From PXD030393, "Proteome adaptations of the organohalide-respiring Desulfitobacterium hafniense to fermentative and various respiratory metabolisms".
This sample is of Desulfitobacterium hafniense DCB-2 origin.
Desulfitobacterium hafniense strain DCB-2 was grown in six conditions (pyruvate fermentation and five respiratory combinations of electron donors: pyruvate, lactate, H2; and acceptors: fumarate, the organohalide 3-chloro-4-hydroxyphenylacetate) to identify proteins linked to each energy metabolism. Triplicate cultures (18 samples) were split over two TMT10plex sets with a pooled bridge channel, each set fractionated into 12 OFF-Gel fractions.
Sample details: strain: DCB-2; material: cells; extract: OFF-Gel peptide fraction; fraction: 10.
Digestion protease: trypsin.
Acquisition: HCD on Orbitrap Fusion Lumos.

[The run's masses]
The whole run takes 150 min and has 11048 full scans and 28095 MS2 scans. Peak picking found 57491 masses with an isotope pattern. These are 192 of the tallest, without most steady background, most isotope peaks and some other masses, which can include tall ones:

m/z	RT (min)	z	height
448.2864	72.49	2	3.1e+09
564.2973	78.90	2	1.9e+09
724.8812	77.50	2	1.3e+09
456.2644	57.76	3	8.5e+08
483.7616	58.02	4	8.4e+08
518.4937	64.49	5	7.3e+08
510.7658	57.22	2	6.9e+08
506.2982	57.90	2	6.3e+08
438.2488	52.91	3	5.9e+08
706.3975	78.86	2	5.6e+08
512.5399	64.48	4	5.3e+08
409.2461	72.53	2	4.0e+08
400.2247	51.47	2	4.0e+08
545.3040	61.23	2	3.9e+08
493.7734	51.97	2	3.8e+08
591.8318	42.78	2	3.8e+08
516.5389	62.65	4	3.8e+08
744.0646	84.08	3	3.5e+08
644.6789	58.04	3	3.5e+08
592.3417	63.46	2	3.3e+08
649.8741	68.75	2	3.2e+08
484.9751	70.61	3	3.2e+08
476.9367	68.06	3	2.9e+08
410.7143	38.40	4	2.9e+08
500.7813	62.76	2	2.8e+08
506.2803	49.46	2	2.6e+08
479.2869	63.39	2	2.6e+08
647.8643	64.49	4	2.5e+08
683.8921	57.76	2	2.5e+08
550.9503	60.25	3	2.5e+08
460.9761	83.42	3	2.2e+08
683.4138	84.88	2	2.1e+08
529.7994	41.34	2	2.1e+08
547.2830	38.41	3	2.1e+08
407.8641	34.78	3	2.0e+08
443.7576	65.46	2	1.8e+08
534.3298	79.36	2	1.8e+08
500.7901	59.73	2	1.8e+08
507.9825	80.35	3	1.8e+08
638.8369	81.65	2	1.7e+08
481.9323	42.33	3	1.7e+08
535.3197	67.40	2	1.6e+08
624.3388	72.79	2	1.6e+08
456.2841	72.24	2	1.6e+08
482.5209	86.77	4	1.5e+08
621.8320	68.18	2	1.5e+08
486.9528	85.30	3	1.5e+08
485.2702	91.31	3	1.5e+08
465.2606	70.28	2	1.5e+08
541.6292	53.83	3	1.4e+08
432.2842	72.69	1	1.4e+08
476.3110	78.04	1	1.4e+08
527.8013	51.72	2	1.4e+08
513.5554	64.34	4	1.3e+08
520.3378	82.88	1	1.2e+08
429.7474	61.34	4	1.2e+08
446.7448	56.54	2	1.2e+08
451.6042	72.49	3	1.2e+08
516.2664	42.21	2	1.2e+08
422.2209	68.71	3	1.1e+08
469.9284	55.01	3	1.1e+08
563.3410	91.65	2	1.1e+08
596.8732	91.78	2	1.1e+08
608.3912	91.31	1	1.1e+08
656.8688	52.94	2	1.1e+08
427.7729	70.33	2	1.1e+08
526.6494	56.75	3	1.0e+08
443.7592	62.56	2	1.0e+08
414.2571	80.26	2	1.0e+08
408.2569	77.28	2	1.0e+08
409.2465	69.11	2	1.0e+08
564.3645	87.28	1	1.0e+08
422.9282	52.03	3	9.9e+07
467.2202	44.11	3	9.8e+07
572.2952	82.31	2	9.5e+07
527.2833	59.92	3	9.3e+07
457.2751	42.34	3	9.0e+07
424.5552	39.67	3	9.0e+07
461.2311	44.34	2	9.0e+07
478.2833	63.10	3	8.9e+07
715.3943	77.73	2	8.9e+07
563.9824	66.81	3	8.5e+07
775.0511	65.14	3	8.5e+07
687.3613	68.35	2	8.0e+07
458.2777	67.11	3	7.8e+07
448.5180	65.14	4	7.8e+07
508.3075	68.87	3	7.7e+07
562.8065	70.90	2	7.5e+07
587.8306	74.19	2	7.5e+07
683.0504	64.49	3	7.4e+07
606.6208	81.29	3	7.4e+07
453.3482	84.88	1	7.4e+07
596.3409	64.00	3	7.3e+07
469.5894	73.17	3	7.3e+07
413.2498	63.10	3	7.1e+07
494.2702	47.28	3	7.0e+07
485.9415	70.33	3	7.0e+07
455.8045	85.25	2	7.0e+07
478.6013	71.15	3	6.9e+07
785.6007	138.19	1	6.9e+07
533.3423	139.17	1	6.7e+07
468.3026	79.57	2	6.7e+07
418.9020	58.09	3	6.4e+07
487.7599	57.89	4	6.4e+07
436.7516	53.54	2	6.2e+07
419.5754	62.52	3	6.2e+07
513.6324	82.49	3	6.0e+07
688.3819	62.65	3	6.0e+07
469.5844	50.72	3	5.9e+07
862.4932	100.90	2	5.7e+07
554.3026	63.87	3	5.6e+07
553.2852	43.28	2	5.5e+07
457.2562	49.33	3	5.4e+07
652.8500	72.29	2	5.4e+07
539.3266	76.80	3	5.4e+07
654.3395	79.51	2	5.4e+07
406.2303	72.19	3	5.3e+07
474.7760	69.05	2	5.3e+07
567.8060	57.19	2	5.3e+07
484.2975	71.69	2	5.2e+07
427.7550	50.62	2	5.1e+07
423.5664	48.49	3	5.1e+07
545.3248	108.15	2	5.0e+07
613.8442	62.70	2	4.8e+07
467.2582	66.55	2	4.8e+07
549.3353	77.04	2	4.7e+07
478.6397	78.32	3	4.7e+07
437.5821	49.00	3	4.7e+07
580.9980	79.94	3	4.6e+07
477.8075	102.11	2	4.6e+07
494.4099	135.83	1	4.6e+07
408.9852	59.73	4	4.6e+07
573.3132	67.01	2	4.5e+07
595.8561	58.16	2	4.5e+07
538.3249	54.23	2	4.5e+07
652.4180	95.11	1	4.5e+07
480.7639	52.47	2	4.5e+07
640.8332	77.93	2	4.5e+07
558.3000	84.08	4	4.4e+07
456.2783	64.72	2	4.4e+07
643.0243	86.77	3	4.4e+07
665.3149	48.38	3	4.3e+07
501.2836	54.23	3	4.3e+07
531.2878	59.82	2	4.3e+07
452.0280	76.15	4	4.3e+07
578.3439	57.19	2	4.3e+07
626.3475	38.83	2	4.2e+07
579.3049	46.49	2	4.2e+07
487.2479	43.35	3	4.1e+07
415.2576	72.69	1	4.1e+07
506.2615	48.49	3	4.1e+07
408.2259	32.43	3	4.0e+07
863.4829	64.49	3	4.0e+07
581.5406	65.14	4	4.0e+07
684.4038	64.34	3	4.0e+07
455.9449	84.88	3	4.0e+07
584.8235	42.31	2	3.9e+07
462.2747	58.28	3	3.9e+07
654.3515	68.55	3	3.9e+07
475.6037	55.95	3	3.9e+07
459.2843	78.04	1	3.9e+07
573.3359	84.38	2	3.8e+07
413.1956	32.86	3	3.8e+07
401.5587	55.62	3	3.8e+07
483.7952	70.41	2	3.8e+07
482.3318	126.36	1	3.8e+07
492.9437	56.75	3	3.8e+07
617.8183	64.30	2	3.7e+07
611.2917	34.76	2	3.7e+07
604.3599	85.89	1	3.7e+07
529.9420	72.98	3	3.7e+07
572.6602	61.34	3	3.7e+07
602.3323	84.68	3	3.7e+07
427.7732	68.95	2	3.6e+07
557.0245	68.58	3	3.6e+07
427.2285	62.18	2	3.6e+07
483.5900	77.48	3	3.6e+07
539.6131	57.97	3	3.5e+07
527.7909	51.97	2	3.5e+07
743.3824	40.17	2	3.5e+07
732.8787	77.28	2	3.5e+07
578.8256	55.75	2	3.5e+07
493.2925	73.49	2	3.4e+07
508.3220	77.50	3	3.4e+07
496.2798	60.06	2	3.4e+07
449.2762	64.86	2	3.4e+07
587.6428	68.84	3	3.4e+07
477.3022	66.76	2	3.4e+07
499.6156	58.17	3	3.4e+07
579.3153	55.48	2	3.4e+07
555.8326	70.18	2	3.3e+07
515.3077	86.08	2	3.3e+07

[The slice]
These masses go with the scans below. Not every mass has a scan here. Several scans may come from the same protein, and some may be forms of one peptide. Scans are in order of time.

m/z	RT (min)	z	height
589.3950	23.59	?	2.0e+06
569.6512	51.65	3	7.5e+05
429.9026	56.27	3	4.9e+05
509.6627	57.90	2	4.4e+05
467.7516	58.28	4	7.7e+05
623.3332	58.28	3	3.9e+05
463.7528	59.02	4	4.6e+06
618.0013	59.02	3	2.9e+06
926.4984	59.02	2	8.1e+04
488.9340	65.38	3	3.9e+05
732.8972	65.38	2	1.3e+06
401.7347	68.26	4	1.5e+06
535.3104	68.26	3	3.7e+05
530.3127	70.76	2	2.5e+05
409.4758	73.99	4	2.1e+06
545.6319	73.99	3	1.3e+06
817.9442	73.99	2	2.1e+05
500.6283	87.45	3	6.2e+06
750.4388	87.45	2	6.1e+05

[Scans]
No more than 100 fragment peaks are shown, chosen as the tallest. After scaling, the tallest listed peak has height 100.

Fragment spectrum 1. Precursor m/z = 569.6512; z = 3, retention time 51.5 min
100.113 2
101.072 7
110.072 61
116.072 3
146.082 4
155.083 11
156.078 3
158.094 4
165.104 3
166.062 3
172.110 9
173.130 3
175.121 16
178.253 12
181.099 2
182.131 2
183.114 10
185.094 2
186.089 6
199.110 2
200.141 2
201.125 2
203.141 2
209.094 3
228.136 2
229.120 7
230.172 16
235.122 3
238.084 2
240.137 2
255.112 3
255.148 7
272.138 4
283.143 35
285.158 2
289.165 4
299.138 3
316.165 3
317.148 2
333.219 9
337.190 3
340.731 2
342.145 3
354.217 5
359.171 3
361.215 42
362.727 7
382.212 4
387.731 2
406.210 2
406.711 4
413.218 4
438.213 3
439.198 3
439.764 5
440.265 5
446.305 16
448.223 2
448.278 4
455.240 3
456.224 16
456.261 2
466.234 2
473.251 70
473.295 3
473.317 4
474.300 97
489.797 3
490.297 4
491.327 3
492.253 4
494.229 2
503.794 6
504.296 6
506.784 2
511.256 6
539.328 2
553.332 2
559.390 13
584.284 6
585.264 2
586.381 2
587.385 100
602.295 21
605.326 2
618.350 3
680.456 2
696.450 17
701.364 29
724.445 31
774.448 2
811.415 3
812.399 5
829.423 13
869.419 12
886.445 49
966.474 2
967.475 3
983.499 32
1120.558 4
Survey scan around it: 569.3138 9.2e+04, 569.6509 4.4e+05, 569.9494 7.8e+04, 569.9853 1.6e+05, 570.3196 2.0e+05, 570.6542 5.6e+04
What each peak is:
175.121  y(1) +R
289.165  y(2) +N
473.251  y(4) +PS
602.295  y(5) +E
701.364  y(6) +V
829.423  y(7) +Q
886.445  y(8) +G
983.499  y(9) +P
492.253  y(9)²⁺
1120.558  y(10) +H
361.215  b(1) +[+229.1629]-M
474.300  b(2) +I
587.385  b(3) +I
724.445  b(4) +H
362.727  b(4)²⁺
439.764  b(6)²⁺ +PG
503.794  b(7)²⁺ +Q
553.332  b(8)²⁺ +V
158.094  y(1)-NH3
272.138  y(2)-NH3
359.171  y(3)-NH3
455.240  y(4)-H2O
456.224  y(4)-NH3
584.284  y(5)-H2O
585.264  y(5)-NH3
811.415  y(7)-H2O
812.399  y(7)-NH3
406.210  y(7)-H2O²⁺
869.419  y(8)-NH3
966.474  y(9)-NH3
333.219  a(1)
446.305  a(2)
559.390  a(3)
696.450  a(4)
155.083  PG internal
185.094  PS internal
186.089  GQ internal
200.141  QV-CO internal
201.125  VE-CO internal
228.136  QV internal
229.120  VE internal
235.122  HP internal
283.143  PGQ internal
285.158  GQV internal
299.138  PSN internal
382.212  PGQV internal
511.256  PGQVE internal
101.072  Imm-Q
110.072  Imm-H
230.172  cleaved tag
504.296  b(7)²⁺ iso1
Shortlist:
- [+229.1629]-MIIHPGQVEPSNR (prob. 99%)

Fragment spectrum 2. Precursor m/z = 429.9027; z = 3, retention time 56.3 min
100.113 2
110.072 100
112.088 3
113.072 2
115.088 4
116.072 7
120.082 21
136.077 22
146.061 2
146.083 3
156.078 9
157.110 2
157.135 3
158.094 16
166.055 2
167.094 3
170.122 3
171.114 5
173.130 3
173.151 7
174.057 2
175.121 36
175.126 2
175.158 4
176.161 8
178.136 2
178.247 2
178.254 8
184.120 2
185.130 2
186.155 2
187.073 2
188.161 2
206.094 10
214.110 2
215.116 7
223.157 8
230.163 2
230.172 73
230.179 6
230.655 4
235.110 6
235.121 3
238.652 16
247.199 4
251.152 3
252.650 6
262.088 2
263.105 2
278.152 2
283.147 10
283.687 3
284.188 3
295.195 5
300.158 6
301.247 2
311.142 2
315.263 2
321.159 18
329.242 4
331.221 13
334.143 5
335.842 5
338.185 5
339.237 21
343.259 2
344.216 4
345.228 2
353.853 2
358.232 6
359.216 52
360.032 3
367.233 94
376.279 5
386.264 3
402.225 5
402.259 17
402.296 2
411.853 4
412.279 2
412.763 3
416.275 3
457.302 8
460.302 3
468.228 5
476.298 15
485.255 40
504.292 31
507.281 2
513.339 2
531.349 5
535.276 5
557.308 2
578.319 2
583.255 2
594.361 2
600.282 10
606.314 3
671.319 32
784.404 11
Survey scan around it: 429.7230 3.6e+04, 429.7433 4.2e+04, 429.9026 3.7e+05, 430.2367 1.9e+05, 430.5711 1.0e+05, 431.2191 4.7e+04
What each peak is:
175.121  y(1) +R
338.185  y(2) +Y
485.255  y(3) +F
600.282  y(4) +D
671.319  y(5) +A
784.404  y(6) +I
367.233  b(1) +[+229.1629]-H
184.120  b(1)²⁺
504.292  b(2) +H
252.650  b(2)²⁺
402.225  b(5)²⁺ +IAD
157.110  y(1)-H2O
158.094  y(1)-NH3
321.159  y(2)-NH3
468.228  y(3)-NH3
583.255  y(4)-NH3
339.237  a(1)
476.298  a(2)
157.135  IA-CO internal
185.130  IA internal
187.073  AD internal
223.157  HI-CO internal
235.110  DF-CO internal
251.152  HI internal
263.105  DF internal
283.147  FY-CO internal
300.158  IAD internal
311.142  FY internal
334.143  ADF internal
110.072  Imm-H
112.088  Imm-R-NH3
120.082  Imm-F
136.077  Imm-Y
230.172  cleaved tag
Shortlist:
- [+229.1629]-HHIADFYR (prob. 99%)

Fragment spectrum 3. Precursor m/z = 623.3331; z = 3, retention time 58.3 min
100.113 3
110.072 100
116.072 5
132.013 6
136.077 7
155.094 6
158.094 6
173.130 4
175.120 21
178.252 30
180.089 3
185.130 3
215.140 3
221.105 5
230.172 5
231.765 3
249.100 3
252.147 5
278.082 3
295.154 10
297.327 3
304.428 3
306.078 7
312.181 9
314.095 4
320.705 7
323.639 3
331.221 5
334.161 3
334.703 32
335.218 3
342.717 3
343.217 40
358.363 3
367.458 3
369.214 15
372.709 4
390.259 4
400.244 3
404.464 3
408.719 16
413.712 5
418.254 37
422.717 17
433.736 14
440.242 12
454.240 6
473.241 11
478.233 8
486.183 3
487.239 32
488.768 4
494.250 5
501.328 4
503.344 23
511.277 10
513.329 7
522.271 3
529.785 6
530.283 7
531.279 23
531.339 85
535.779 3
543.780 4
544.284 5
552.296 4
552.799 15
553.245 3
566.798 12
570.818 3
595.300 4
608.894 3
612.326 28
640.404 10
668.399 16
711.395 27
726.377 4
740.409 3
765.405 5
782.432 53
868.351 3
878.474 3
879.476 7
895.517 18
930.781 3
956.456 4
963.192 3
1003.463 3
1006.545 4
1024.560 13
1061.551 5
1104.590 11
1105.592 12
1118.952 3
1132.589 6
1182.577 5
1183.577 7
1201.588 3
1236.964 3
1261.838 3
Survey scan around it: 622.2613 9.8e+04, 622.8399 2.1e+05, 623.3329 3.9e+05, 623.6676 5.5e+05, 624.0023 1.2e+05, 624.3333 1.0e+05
What each peak is:
175.120  y(1) +R
312.181  y(2) +H
440.242  y(3) +Q
511.277  y(4) +A
612.326  y(5) +T
711.395  y(6) +V
782.432  y(7) +A
895.517  y(8) +I
1024.560  y(9) +E
331.221  b(1) +[+229.1629]-T
418.254  b(2) +S
531.339  b(3) +L
422.717  b(5)²⁺ +H[+15.9949]C[+57.0215]
487.239  b(6)²⁺ +E
543.780  b(7)²⁺ +I
158.094  y(1)-NH3
295.154  y(2)-NH3
494.250  y(4)-NH3
595.300  y(5)-NH3
765.405  y(7)-NH3
1006.545  y(9)-H2O
400.244  b(2)-H2O
513.329  b(3)-H2O
413.712  b(5)-H2O²⁺
478.233  b(6)-H2O²⁺
390.259  a(2)
503.344  a(3)
185.130  IA internal
314.095  H[+15.9949]C[+57.0215] internal
110.072  Imm-H
230.172  cleaved tag
544.284  b(7)²⁺ iso1
Shortlist:
- [+229.1629]-TSLH[+15.9949]C[+57.0215]EIAVTAQHR (prob. 65%)

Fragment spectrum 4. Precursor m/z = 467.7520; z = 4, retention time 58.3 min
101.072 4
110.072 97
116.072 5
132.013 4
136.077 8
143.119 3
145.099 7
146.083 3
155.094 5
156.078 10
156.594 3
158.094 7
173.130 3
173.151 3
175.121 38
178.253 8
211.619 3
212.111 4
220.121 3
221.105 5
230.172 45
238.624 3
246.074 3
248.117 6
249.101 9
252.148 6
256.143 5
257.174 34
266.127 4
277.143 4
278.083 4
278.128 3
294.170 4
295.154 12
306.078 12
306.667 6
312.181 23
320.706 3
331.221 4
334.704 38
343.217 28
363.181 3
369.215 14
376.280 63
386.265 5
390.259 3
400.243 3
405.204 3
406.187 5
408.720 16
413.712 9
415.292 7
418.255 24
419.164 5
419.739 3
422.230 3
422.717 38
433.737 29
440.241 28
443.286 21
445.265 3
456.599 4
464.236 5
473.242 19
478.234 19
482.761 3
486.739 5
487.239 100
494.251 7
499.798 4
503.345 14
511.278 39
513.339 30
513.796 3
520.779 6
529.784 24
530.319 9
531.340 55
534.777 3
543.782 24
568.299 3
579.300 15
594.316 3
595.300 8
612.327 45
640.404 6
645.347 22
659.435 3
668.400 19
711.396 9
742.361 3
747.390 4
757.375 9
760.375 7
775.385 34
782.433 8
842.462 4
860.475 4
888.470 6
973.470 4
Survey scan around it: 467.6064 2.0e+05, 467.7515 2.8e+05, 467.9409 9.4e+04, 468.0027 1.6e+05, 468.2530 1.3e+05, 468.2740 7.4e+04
What each peak is: no ion series assigned
Shortlist: unidentified

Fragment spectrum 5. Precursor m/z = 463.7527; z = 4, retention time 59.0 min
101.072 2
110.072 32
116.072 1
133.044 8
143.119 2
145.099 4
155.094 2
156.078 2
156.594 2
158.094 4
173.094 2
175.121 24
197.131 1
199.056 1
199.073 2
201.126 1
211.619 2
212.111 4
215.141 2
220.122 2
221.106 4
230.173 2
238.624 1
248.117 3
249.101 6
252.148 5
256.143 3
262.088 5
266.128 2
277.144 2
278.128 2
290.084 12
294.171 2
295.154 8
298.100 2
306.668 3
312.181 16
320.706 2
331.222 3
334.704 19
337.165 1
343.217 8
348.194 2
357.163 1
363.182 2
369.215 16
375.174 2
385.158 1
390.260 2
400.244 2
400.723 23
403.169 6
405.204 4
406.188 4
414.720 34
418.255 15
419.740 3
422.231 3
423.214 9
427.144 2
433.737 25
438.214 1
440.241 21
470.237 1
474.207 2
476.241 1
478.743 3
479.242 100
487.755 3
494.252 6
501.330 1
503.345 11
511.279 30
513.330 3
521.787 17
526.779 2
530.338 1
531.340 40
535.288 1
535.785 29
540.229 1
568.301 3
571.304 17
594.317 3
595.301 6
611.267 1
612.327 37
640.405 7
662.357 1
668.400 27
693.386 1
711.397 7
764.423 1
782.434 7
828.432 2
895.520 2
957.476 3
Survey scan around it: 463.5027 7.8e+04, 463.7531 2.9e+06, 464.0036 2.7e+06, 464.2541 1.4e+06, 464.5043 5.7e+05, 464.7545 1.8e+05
What each peak is:
175.121  y(1) +R
312.181  y(2) +H
156.594  y(2)²⁺
440.241  y(3) +Q
511.279  y(4) +A
256.143  y(4)²⁺
612.327  y(5) +T
306.668  y(5)²⁺
711.397  y(6) +V
782.434  y(7) +A
895.520  y(8) +I
331.222  b(1) +[+229.1629]-T
418.255  b(2) +S
531.340  b(3) +L
668.400  b(4) +H
334.704  b(4)²⁺
828.432  b(5) +C[+57.0215]
414.720  b(5)²⁺
957.476  b(6) +E
479.242  b(6)²⁺
535.785  b(7)²⁺ +I
571.304  b(8)²⁺ +A
158.094  y(1)-NH3
294.171  y(2)-H2O
295.154  y(2)-NH3
422.231  y(3)-H2O
423.214  y(3)-NH3
212.111  y(3)-NH3²⁺
494.252  y(4)-NH3
594.317  y(5)-H2O
595.301  y(5)-NH3
693.386  y(6)-H2O
764.423  y(7)-H2O
400.244  b(2)-H2O
513.330  b(3)-H2O
470.237  b(6)-H2O²⁺
526.779  b(7)-H2O²⁺
662.357  b(10)-H2O²⁺
390.260  a(2)
503.345  a(3)
640.405  a(4)
145.099  TA-CO internal
173.094  TA internal
201.126  SL internal
262.088  C[+57.0215]E-CO internal
266.128  QH internal
290.084  C[+57.0215]E internal
298.100  HC[+57.0215] internal
337.165  AQH internal
385.158  C[+57.0215]EI-H2O internal
403.169  C[+57.0215]EI internal
427.144  HC[+57.0215]E internal
438.214  TAQH internal
474.207  C[+57.0215]EIA internal
540.229  LHC[+57.0215]E internal
101.072  Imm-Q
110.072  Imm-H
133.044  Imm-C(cam)
230.173  cleaved tag
Shortlist:
- [+229.1629]-TSLHC[+57.0215]EIAVTAQHR (prob. 99%)

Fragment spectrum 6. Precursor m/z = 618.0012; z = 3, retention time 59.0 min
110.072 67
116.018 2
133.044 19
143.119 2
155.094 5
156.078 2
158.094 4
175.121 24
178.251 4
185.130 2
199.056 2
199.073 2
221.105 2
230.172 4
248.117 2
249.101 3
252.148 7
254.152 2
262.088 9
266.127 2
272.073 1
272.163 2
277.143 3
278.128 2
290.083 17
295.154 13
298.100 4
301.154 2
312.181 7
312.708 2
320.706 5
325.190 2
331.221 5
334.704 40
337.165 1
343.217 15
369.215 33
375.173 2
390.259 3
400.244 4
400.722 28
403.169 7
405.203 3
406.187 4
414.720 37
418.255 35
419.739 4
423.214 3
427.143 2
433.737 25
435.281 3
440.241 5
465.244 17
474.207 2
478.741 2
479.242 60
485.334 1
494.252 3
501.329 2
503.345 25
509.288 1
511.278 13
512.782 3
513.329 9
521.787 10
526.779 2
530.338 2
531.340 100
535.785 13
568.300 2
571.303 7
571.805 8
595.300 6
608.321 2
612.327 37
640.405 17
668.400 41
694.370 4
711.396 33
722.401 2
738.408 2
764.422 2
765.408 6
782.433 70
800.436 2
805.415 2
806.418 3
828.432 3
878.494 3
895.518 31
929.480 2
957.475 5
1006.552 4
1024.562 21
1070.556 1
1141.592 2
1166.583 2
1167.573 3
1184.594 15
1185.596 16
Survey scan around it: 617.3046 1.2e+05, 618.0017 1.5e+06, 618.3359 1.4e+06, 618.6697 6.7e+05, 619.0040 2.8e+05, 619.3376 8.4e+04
Same neutral mass as scan 5, at another charge and at about the same time. Shared peaks include that scan's y(1), y(2), y(3), y(4), y(5), y(6), y(7) and y(8).
What each peak is:
175.121  y(1) +R
312.181  y(2) +H
440.241  y(3) +Q
511.278  y(4) +A
612.327  y(5) +T
711.396  y(6) +V
782.433  y(7) +A
895.518  y(8) +I
1024.562  y(9) +E
512.782  y(9)²⁺
1184.594  y(10) +C[+57.0215]
331.221  b(1) +[+229.1629]-T
418.255  b(2) +S
531.340  b(3) +L
668.400  b(4) +H
334.704  b(4)²⁺
828.432  b(5) +C[+57.0215]
414.720  b(5)²⁺
957.475  b(6) +E
479.242  b(6)²⁺
1070.556  b(7) +I
535.785  b(7)²⁺
1141.592  b(8) +A
571.303  b(8)²⁺
158.094  y(1)-NH3
295.154  y(2)-NH3
423.214  y(3)-NH3
494.252  y(4)-NH3
595.300  y(5)-NH3
694.370  y(6)-NH3
764.422  y(7)-H2O
765.408  y(7)-NH3
878.494  y(8)-NH3
1006.552  y(9)-H2O
1166.583  y(10)-H2O
1167.573  y(10)-NH3
400.244  b(2)-H2O
513.329  b(3)-H2O
526.779  b(7)-H2O²⁺
390.259  a(2)
503.345  a(3)
640.405  a(4)
800.436  a(5)
929.480  a(6)
185.130  IA internal
254.152  AVT-H2O internal
262.088  C[+57.0215]E-CO internal
266.127  QH internal
272.073  C[+57.0215]E-H2O internal
272.163  AVT internal
290.083  C[+57.0215]E internal
298.100  HC[+57.0215] internal
301.154  TAQ internal
337.165  AQH internal
403.169  C[+57.0215]EI internal
427.143  HC[+57.0215]E internal
474.207  C[+57.0215]EIA internal
110.072  Imm-H
133.044  Imm-C(cam)
230.172  cleaved tag
571.805  b(8)²⁺ iso1
1185.596  y(10) iso1
Shortlist:
- [+229.1629]-TSLHC[+57.0215]EIAVTAQHR (prob. 99%)

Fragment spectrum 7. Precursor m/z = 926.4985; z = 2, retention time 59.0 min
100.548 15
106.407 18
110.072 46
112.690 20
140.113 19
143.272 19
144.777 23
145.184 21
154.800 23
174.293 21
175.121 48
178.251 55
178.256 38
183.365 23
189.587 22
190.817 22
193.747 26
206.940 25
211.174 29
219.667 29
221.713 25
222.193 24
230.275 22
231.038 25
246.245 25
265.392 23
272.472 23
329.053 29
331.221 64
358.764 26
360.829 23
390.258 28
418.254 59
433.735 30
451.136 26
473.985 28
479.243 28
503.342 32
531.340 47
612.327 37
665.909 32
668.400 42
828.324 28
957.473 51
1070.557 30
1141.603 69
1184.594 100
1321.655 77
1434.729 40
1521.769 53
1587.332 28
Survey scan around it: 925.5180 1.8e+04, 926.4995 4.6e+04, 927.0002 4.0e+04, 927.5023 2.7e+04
Same neutral mass as scan 6, in a different charge state and at about the same time. The peaks in common include that scan's b(3), b(4), b(6), b(7), b(8), y(1), y(5) and y(10).
What each peak is:
175.121  y(1) +R
612.327  y(5)
1184.594  y(10)
1321.655  y(11) +H
1434.729  y(12) +L
1521.769  y(13) +S
331.221  b(1) +[+229.1629]-T
418.254  b(2) +S
531.340  b(3) +L
668.400  b(4) +H
957.473  b(6) +C[+57.0215]E
1070.557  b(7) +I
1141.603  b(8) +A
390.258  a(2)
503.342  a(3)
110.072  Imm-H
Shortlist:
- [+229.1629]-TSLHC[+57.0215]EIAVTAQHR (prob. 99%)

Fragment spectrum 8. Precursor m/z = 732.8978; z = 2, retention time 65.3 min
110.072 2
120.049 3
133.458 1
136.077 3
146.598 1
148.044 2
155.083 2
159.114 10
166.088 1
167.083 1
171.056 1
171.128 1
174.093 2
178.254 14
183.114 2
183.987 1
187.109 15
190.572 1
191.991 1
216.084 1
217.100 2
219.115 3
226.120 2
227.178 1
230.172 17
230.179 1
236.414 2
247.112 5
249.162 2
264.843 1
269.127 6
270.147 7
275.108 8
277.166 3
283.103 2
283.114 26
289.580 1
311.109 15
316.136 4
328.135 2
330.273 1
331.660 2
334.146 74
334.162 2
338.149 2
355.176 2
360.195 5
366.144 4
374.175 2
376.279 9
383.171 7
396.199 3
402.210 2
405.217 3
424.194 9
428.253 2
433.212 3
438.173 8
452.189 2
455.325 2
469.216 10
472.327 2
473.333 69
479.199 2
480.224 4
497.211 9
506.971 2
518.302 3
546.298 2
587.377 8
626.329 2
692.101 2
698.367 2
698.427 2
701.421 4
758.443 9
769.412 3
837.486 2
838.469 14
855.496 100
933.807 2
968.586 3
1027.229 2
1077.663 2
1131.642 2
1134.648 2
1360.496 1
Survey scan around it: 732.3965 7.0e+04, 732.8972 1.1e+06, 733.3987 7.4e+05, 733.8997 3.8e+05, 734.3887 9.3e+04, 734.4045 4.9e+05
What each peak is:
376.279  y(1) +K[+229.1629]
473.333  y(2) +P
587.377  y(3) +N
701.421  y(4) +N
758.443  y(5) +G
855.496  y(6) +P
428.253  y(6)²⁺
968.586  y(7) +I
1131.642  y(8) +Y
187.109  b(2) +SV
334.146  b(3) +M[+15.9949]
497.211  b(4) +Y
455.325  y(2)-H2O
838.469  y(6)-NH3
270.147  b(3)-CH4SO
316.136  b(3)-H2O
433.212  b(4)-CH4SO
479.199  b(4)-H2O
546.298  b(5)-CH4SO
159.114  a(2)
469.216  a(4)
155.083  PG internal
247.112  VM[+15.9949] internal
269.127  PGN internal
283.114  M[+15.9949]Y-CO internal
311.109  M[+15.9949]Y internal
383.171  PGNN internal
424.194  M[+15.9949]YI internal
480.224  PGNNP internal
136.077  Imm-Y
230.172  cleaved tag
Shortlist:
- SVM[+15.9949]YIPGNNPK[+229.1629] (prob. 99%)

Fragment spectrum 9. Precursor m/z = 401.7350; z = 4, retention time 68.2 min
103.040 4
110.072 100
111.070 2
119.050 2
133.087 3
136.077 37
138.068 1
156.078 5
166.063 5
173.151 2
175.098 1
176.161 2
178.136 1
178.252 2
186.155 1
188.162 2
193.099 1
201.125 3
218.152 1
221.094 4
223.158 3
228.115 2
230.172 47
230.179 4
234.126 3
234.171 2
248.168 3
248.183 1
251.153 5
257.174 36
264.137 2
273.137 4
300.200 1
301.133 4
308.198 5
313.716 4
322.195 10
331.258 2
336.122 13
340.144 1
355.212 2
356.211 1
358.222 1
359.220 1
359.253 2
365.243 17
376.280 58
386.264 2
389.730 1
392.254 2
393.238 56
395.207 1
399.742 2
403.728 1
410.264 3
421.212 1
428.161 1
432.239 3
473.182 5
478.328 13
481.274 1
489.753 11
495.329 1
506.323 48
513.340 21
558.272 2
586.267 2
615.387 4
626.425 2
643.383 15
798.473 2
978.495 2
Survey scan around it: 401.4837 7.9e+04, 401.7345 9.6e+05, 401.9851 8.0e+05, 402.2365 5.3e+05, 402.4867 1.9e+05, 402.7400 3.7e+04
What each peak is:
376.280  y(1) +K[+229.1629]
513.340  y(2) +H
257.174  y(2)²⁺
626.425  y(3) +I
313.716  y(3)²⁺
798.473  y(5) +GD
399.742  y(5)²⁺
481.274  y(6)²⁺ +Y
393.238  b(1) +[+229.1629]-Y
506.323  b(2) +I
643.383  b(3) +H
322.195  b(3)²⁺
403.728  b(4)²⁺ +Y
432.239  b(5)²⁺ +G
978.495  b(6) +D
489.753  b(6)²⁺
359.253  y(1)-NH3
495.329  y(2)-H2O
365.243  a(1)
478.328  a(2)
615.387  a(3)
193.099  YG-CO internal
221.094  YG internal
223.158  IH-CO internal
251.153  IH internal
273.137  HY-CO internal
301.133  HY internal
336.122  YGD internal
473.182  HYGD internal
110.072  Imm-H
136.077  Imm-Y
230.172  cleaved tag
Shortlist:
- [+229.1629]-YIHYGDIHK[+229.1629] (prob. 99%)

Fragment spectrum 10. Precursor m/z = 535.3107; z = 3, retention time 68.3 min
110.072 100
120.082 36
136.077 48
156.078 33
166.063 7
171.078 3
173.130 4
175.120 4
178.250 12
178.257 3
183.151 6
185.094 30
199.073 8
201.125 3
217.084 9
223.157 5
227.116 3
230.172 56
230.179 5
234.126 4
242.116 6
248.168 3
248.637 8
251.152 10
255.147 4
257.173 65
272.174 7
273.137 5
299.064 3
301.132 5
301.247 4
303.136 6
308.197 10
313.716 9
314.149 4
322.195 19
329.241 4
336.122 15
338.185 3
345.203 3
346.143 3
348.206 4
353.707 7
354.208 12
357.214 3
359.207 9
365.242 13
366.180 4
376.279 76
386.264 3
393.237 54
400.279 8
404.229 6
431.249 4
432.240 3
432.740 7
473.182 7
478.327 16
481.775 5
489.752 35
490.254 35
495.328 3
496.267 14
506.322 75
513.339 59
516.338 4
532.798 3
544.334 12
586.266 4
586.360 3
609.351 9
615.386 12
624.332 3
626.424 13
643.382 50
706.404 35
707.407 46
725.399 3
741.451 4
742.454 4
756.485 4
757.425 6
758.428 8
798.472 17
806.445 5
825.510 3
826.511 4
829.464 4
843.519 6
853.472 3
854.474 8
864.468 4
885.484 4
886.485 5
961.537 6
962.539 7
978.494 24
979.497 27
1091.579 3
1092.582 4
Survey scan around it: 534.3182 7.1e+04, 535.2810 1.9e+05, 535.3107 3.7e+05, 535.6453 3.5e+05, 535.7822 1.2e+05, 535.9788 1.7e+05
The same neutral mass as scan 9, in a different charge state and at about the same time. Shared peaks include scan 9's b(6), b(6)²⁺, y(1), y(2), y(2)²⁺, y(3), y(3)²⁺ and y(5).
What each peak is:
376.279  y(1) +K[+229.1629]
513.339  y(2) +H
257.173  y(2)²⁺
626.424  y(3) +I
313.716  y(3)²⁺
741.451  y(4) +D
798.472  y(5) +G
961.537  y(6) +Y
393.237  b(1) +[+229.1629]-Y
506.322  b(2) +I
643.382  b(3) +H
322.195  b(3)²⁺
806.445  b(4) +Y
432.240  b(5)²⁺ +G
978.494  b(6) +D
489.752  b(6)²⁺
1091.579  b(7) +I
495.328  y(2)-H2O
365.242  a(1)
478.327  a(2)
615.386  a(3)
223.157  IH-CO internal
251.152  IH internal
273.137  HY-CO internal
301.132  HY internal
336.122  YGD internal
366.180  DIH internal
473.182  HYGD internal
110.072  Imm-H
136.077  Imm-Y
230.172  cleaved tag
490.254  b(6)²⁺ iso1
962.539  y(6) iso1
979.497  b(6) iso1
1092.582  b(7) iso1
Shortlist:
- [+229.1629]-YIHYGDIHK[+229.1629] (prob. 99%)

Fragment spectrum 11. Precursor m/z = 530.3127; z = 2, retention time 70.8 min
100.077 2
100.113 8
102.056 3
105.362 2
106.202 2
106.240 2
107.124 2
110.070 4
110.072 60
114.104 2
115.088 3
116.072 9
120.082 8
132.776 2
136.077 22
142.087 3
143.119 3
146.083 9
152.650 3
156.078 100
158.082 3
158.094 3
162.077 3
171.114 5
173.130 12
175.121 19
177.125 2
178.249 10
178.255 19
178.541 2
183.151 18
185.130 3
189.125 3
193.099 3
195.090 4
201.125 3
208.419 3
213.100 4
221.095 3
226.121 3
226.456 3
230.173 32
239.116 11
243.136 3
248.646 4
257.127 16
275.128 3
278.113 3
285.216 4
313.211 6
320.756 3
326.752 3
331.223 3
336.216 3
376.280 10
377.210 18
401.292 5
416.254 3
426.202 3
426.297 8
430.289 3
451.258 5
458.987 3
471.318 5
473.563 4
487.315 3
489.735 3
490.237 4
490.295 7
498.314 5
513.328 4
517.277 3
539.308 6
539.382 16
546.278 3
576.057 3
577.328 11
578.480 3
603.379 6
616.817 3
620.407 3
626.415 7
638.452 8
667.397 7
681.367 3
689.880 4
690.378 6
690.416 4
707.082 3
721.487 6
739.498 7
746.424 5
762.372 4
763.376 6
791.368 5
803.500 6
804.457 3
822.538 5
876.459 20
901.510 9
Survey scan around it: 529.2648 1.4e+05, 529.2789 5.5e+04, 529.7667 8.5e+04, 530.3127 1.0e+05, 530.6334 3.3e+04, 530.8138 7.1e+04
What each peak is:
156.078  y(1) +H
257.127  y(2) +T
377.210  b(1) +[+229.1629]-M[+15.9949]
490.295  b(2) +I
603.379  b(3) +L
803.500  b(5) +VT
239.116  y(2)-H2O
426.297  b(2)-CH4SO
539.382  b(3)-CH4SO
638.452  b(4)-CH4SO
739.498  b(5)-CH4SO
498.314  precursor-CH4SO²⁺
110.072  Imm-H
230.173  cleaved tag
Shortlist:
- [+229.1629]-M[+15.9949]ILVTTH (prob. 95%)

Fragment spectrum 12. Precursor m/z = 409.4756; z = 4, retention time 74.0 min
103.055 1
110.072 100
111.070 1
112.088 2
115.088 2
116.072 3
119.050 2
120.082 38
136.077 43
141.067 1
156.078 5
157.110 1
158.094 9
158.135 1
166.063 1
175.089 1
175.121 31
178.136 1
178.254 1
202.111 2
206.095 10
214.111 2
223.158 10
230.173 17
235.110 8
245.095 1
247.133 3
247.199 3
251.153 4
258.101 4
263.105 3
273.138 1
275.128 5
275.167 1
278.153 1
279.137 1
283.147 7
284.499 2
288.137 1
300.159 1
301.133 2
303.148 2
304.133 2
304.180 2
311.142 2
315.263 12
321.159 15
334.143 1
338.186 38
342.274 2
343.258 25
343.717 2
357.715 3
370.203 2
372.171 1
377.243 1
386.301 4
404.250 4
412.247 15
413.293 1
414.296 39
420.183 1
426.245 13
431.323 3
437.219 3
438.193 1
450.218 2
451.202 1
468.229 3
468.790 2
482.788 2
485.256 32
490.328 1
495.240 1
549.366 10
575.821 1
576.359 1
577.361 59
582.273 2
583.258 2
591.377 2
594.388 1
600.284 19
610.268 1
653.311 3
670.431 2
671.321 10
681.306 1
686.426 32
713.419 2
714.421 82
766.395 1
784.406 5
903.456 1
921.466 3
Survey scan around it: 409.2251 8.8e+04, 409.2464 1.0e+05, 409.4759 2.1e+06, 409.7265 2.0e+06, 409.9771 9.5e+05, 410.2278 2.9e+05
Compared with scan 2, this peptide measures about 347.19 Da heavier. Recurring here: scan 2's y(1), y(2), y(3), y(4), y(5) and y(6). Shifted by that mass, divided by the ion's charge: that scan's b(1) to 714.421 (b(4) here), b(1)²⁺ to 357.715 (b(4)²⁺ here), b(2)²⁺ to 426.245 (b(5)²⁺ here), b(5)²⁺ to 575.821 (b(8)²⁺ here).
What each peak is:
175.121  y(1) +R
338.186  y(2) +Y
485.256  y(3) +F
600.284  y(4) +D
671.321  y(5) +A
784.406  y(6) +I
921.466  y(7) +H
343.258  b(1) +[+229.1629]-I
414.296  b(2) +A
577.361  b(3) +Y
714.421  b(4) +H
357.715  b(4)²⁺
426.245  b(5)²⁺ +H
284.499  b(5)³⁺
482.788  b(6)²⁺ +I
575.821  b(8)²⁺ +AD
157.110  y(1)-H2O
158.094  y(1)-NH3
321.159  y(2)-NH3
468.229  y(3)-NH3
582.273  y(4)-H2O
583.258  y(4)-NH3
653.311  y(5)-H2O
766.395  y(6)-H2O
903.456  y(7)-H2O
315.263  a(1)
386.301  a(2)
549.366  a(3)
686.426  a(4)
223.158  HI-CO internal
235.110  AY internal
247.133  HH-CO internal
251.153  HI internal
263.105  DF internal
273.138  YH-CO internal
275.128  HH internal
283.147  FY-CO internal
300.159  IAD internal
301.133  YH internal
311.142  FY internal
334.143  ADF internal
372.171  AYH internal
437.219  HIAD internal
438.193  YHH internal
110.072  Imm-H
112.088  Imm-R-NH3
120.082  Imm-F
136.077  Imm-Y
230.173  cleaved tag
Shortlist:
- [+229.1629]-IAYHHIADFYR (prob. 99%)

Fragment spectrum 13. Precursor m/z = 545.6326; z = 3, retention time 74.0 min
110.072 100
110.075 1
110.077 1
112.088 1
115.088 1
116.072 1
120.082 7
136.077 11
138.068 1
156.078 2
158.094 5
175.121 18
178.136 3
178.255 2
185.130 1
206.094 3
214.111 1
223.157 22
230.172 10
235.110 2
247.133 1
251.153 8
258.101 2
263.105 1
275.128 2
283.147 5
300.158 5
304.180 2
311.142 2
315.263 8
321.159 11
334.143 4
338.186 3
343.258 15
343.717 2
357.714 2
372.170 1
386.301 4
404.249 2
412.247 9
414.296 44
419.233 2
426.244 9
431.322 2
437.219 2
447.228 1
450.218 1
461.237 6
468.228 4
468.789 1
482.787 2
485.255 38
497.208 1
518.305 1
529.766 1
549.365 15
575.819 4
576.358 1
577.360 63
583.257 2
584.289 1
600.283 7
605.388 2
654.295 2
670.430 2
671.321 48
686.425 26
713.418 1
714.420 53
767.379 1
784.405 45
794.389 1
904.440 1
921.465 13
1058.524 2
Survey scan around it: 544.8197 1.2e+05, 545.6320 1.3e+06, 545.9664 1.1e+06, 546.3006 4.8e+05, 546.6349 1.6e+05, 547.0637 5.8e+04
The same neutral mass as scan 12, in a different charge state and at about the same time. The peaks in common include scan 12's b(8)²⁺, y(1), y(2), y(3), y(4), y(5), y(6) and y(7).
What each peak is:
175.121  y(1) +R
338.186  y(2) +Y
485.255  y(3) +F
600.283  y(4) +D
671.321  y(5) +A
784.405  y(6) +I
921.465  y(7) +H
461.237  y(7)²⁺
1058.524  y(8) +H
529.766  y(8)²⁺
343.258  b(1) +[+229.1629]-I
414.296  b(2) +A
577.360  b(3) +Y
714.420  b(4) +H
357.714  b(4)²⁺
426.244  b(5)²⁺ +H
482.787  b(6)²⁺ +I
518.305  b(7)²⁺ +A
575.819  b(8)²⁺ +D
158.094  y(1)-NH3
321.159  y(2)-NH3
468.228  y(3)-NH3
583.257  y(4)-NH3
654.295  y(5)-NH3
767.379  y(6)-NH3
904.440  y(7)-NH3
315.263  a(1)
386.301  a(2)
549.365  a(3)
686.425  a(4)
185.130  IA internal
223.157  HI-CO internal
235.110  AY internal
247.133  HH-CO internal
251.153  HI internal
263.105  DF internal
275.128  HH internal
283.147  FY-CO internal
300.158  IAD internal
311.142  FY internal
334.143  ADF internal
372.170  AYH internal
437.219  HIAD internal
447.228  IADF internal
497.208  ADFY internal
110.072  Imm-H
112.088  Imm-R-NH3
120.082  Imm-F
136.077  Imm-Y
230.172  cleaved tag
Shortlist:
- [+229.1629]-IAYHHIADFYR (prob. 99%)

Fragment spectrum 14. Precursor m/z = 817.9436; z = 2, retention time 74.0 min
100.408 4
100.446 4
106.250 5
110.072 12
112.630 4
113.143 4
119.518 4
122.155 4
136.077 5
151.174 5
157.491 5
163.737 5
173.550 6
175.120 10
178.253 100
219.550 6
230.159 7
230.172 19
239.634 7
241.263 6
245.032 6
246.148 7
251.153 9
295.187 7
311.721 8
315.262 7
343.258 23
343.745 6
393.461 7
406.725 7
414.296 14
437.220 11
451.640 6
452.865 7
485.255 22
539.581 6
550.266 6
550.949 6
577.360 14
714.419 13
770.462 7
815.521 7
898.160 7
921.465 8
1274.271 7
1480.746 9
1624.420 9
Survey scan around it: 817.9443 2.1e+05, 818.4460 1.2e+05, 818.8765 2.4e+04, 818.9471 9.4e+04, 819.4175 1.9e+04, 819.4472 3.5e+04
Same neutral mass as scan 12, at another charge and at about the same time. Shared peaks include that scan's b(1), b(2), b(3), b(4), y(1), y(3) and y(7).
What each peak is:
175.120  y(1) +R
485.255  y(3) +FY
921.465  y(7)
343.258  b(1) +[+229.1629]-I
414.296  b(2) +A
577.360  b(3) +Y
714.419  b(4) +H
315.262  a(1)
437.220  HIAD internal
110.072  Imm-H
136.077  Imm-Y
230.172  cleaved tag
Shortlist:
- [+229.1629]-IAYHHIADFYR (prob. 99%)

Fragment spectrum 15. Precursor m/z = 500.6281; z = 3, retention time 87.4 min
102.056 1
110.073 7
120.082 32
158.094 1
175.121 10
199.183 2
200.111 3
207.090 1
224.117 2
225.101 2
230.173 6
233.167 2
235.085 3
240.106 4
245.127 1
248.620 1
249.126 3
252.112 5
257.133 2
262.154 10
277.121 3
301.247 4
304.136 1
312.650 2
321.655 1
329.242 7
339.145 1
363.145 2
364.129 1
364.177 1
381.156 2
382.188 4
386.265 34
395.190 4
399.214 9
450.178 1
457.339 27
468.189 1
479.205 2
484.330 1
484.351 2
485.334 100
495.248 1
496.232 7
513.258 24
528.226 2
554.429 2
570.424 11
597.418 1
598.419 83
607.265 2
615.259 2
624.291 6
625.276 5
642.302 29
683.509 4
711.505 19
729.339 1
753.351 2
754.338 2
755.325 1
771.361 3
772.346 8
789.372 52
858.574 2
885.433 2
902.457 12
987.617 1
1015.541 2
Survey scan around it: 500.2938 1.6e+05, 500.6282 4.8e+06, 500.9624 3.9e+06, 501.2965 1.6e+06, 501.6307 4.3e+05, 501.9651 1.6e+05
What each peak is:
175.121  y(1) +R
262.154  y(2) +S
399.214  y(3) +H
200.111  y(3)²⁺
513.258  y(4) +N
257.133  y(4)²⁺
642.302  y(5) +E
321.655  y(5)²⁺
789.372  y(6) +F
395.190  y(6)²⁺
902.457  y(7) +I
1015.541  y(8) +L
329.242  b(1) +[+229.1629]-V
386.265  b(2) +G
485.334  b(3) +V
598.419  b(4) +L
711.505  b(5) +I
858.574  b(6) +F
987.617  b(7) +E
158.094  y(1)-NH3
245.127  y(2)-NH3
382.188  y(3)-NH3
495.248  y(4)-H2O
496.232  y(4)-NH3
248.620  y(4)-NH3²⁺
624.291  y(5)-H2O
625.276  y(5)-NH3
312.650  y(5)-H2O²⁺
771.361  y(6)-H2O
772.346  y(6)-NH3
885.433  y(7)-NH3
301.247  a(1)
457.339  a(3)
570.424  a(4)
683.509  a(5)
207.090  HS-H2O internal
224.117  NH-CO internal
225.101  HS internal
249.126  FE-CO internal
252.112  NH internal
277.121  FE internal
339.145  NHS internal
363.145  ENH-H2O internal
381.156  ENH internal
468.189  ENHS internal
528.226  FENH internal
102.056  Imm-E
110.073  Imm-H
120.082  Imm-F
230.173  cleaved tag
Shortlist:
- [+229.1629]-VGVLIFENHSR (prob. 99%)

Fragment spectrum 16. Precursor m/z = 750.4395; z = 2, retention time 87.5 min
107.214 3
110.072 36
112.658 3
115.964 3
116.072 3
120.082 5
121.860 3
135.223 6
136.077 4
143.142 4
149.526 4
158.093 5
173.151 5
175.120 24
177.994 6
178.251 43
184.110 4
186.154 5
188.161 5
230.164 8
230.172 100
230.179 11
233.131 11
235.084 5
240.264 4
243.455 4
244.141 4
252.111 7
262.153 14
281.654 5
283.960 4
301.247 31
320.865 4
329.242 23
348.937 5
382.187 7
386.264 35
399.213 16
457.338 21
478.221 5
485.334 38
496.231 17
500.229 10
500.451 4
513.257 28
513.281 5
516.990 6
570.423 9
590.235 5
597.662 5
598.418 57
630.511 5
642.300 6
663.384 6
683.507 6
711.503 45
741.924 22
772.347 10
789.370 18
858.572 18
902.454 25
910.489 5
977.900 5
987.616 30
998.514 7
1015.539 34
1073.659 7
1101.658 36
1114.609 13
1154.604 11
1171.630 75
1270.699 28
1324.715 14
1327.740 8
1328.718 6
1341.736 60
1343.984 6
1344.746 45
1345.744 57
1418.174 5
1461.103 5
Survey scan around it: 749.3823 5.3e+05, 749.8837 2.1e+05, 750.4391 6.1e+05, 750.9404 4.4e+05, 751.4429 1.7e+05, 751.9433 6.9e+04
Same neutral mass as scan 15, at another charge and at about the same time. Recurring here: that scan's y(1), y(2), y(3), y(4), y(5), y(6), y(7) and y(8).
What each peak is:
175.120  y(1) +R
262.153  y(2) +S
399.213  y(3) +H
513.257  y(4) +N
642.300  y(5) +E
789.370  y(6) +F
902.454  y(7) +I
1015.539  y(8) +L
1114.609  y(9) +V
1171.630  y(10) +G
329.242  b(1) +[+229.1629]-V
386.264  b(2) +G
485.334  b(3) +V
598.418  b(4) +L
711.503  b(5) +I
858.572  b(6) +F
987.616  b(7) +E
1101.658  b(8) +N
663.384  b(10)²⁺ +HS
158.093  y(1)-NH3
244.141  y(2)-H2O
382.187  y(3)-NH3
496.231  y(4)-NH3
772.347  y(6)-NH3
998.514  y(8)-NH3
1154.604  y(10)-NH3
301.247  a(1)
457.338  a(3)
570.423  a(4)
683.507  a(5)
1073.659  a(8)
741.924  precursor-NH3²⁺
252.111  NH internal
110.072  Imm-H
120.082  Imm-F
230.172  cleaved tag
Shortlist:
- [+229.1629]-VGVLIFENHSR (prob. 99%)

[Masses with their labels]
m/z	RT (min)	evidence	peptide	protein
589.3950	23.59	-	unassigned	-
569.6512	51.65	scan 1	[+229.1629]-MIIHPGQVEPSNR	Citryl-CoA lyase (B8G048)
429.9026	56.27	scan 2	[+229.1629]-HHIADFYR	RNA polymerase, sigma-24 subunit, ECF subfamily (B8FXE3)
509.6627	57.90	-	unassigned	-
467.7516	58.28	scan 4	unassigned	-
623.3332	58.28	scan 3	[+229.1629]-TSLH[+15.9949]C[+57.0215]EIAVTAQHR (uncertain)	UDP-N-acetylglucosamine 2-epimerase (non-hydrolyzing) (B8FZ65), if the peptide is right
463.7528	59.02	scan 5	[+229.1629]-TSLHC[+57.0215]EIAVTAQHR	UDP-N-acetylglucosamine 2-epimerase (non-hydrolyzing) (B8FZ65)
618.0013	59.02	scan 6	[+229.1629]-TSLHC[+57.0215]EIAVTAQHR	UDP-N-acetylglucosamine 2-epimerase (non-hydrolyzing) (B8FZ65)
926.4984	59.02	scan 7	[+229.1629]-TSLHC[+57.0215]EIAVTAQHR	UDP-N-acetylglucosamine 2-epimerase (non-hydrolyzing) (B8FZ65)
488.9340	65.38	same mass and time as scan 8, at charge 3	SVM[+15.9949]YIPGNNPK[+229.1629]	Citryl-CoA lyase (B8G048)
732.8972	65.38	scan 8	SVM[+15.9949]YIPGNNPK[+229.1629]	Citryl-CoA lyase (B8G048)
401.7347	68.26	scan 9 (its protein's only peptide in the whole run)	[+229.1629]-YIHYGDIHK[+229.1629]	Restriction modification system DNA specificity domain protein (B8FSH6) (rests on one peptide)
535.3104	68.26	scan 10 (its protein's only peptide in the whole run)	[+229.1629]-YIHYGDIHK[+229.1629]	Restriction modification system DNA specificity domain protein (B8FSH6) (rests on one peptide)
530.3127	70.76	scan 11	[+229.1629]-M[+15.9949]ILVTTH	UDP-N-acetylglucosamine 2-epimerase (non-hydrolyzing) (B8FZ65)
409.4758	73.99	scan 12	[+229.1629]-IAYHHIADFYR	RNA polymerase, sigma-24 subunit, ECF subfamily (B8FXE3)
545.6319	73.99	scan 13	[+229.1629]-IAYHHIADFYR	RNA polymerase, sigma-24 subunit, ECF subfamily (B8FXE3)
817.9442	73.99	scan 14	[+229.1629]-IAYHHIADFYR	RNA polymerase, sigma-24 subunit, ECF subfamily (B8FXE3)
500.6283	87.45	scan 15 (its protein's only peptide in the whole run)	[+229.1629]-VGVLIFENHSR	Transcriptional regulator (B8FQR5) (rests on one peptide)
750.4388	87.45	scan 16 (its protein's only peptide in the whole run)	[+229.1629]-VGVLIFENHSR	Transcriptional regulator (B8FQR5) (rests on one peptide)

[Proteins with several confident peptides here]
- Scans 1 and 8: 2 peptides of Citryl-CoA lyase (Dhaf_3086, B8G048). These scans cover residues 6-16 and 220-232 of its 295 residues.
- Scans 2, 12, 13 and 14: 2 peptides of RNA polymerase, sigma-24 subunit, ECF subfamily (Dhaf_2838, B8FXE3). These scans cover residues 61-71 of its 169 residues.
- Scans 5, 6, 7 and 11: 2 peptides of UDP-N-acetylglucosamine 2-epimerase (non-hydrolyzing) (Dhaf_4822, B8FZ65). These scans cover residues 29-42 and 206-212 of its 374 residues. Scan 3 may belong here too.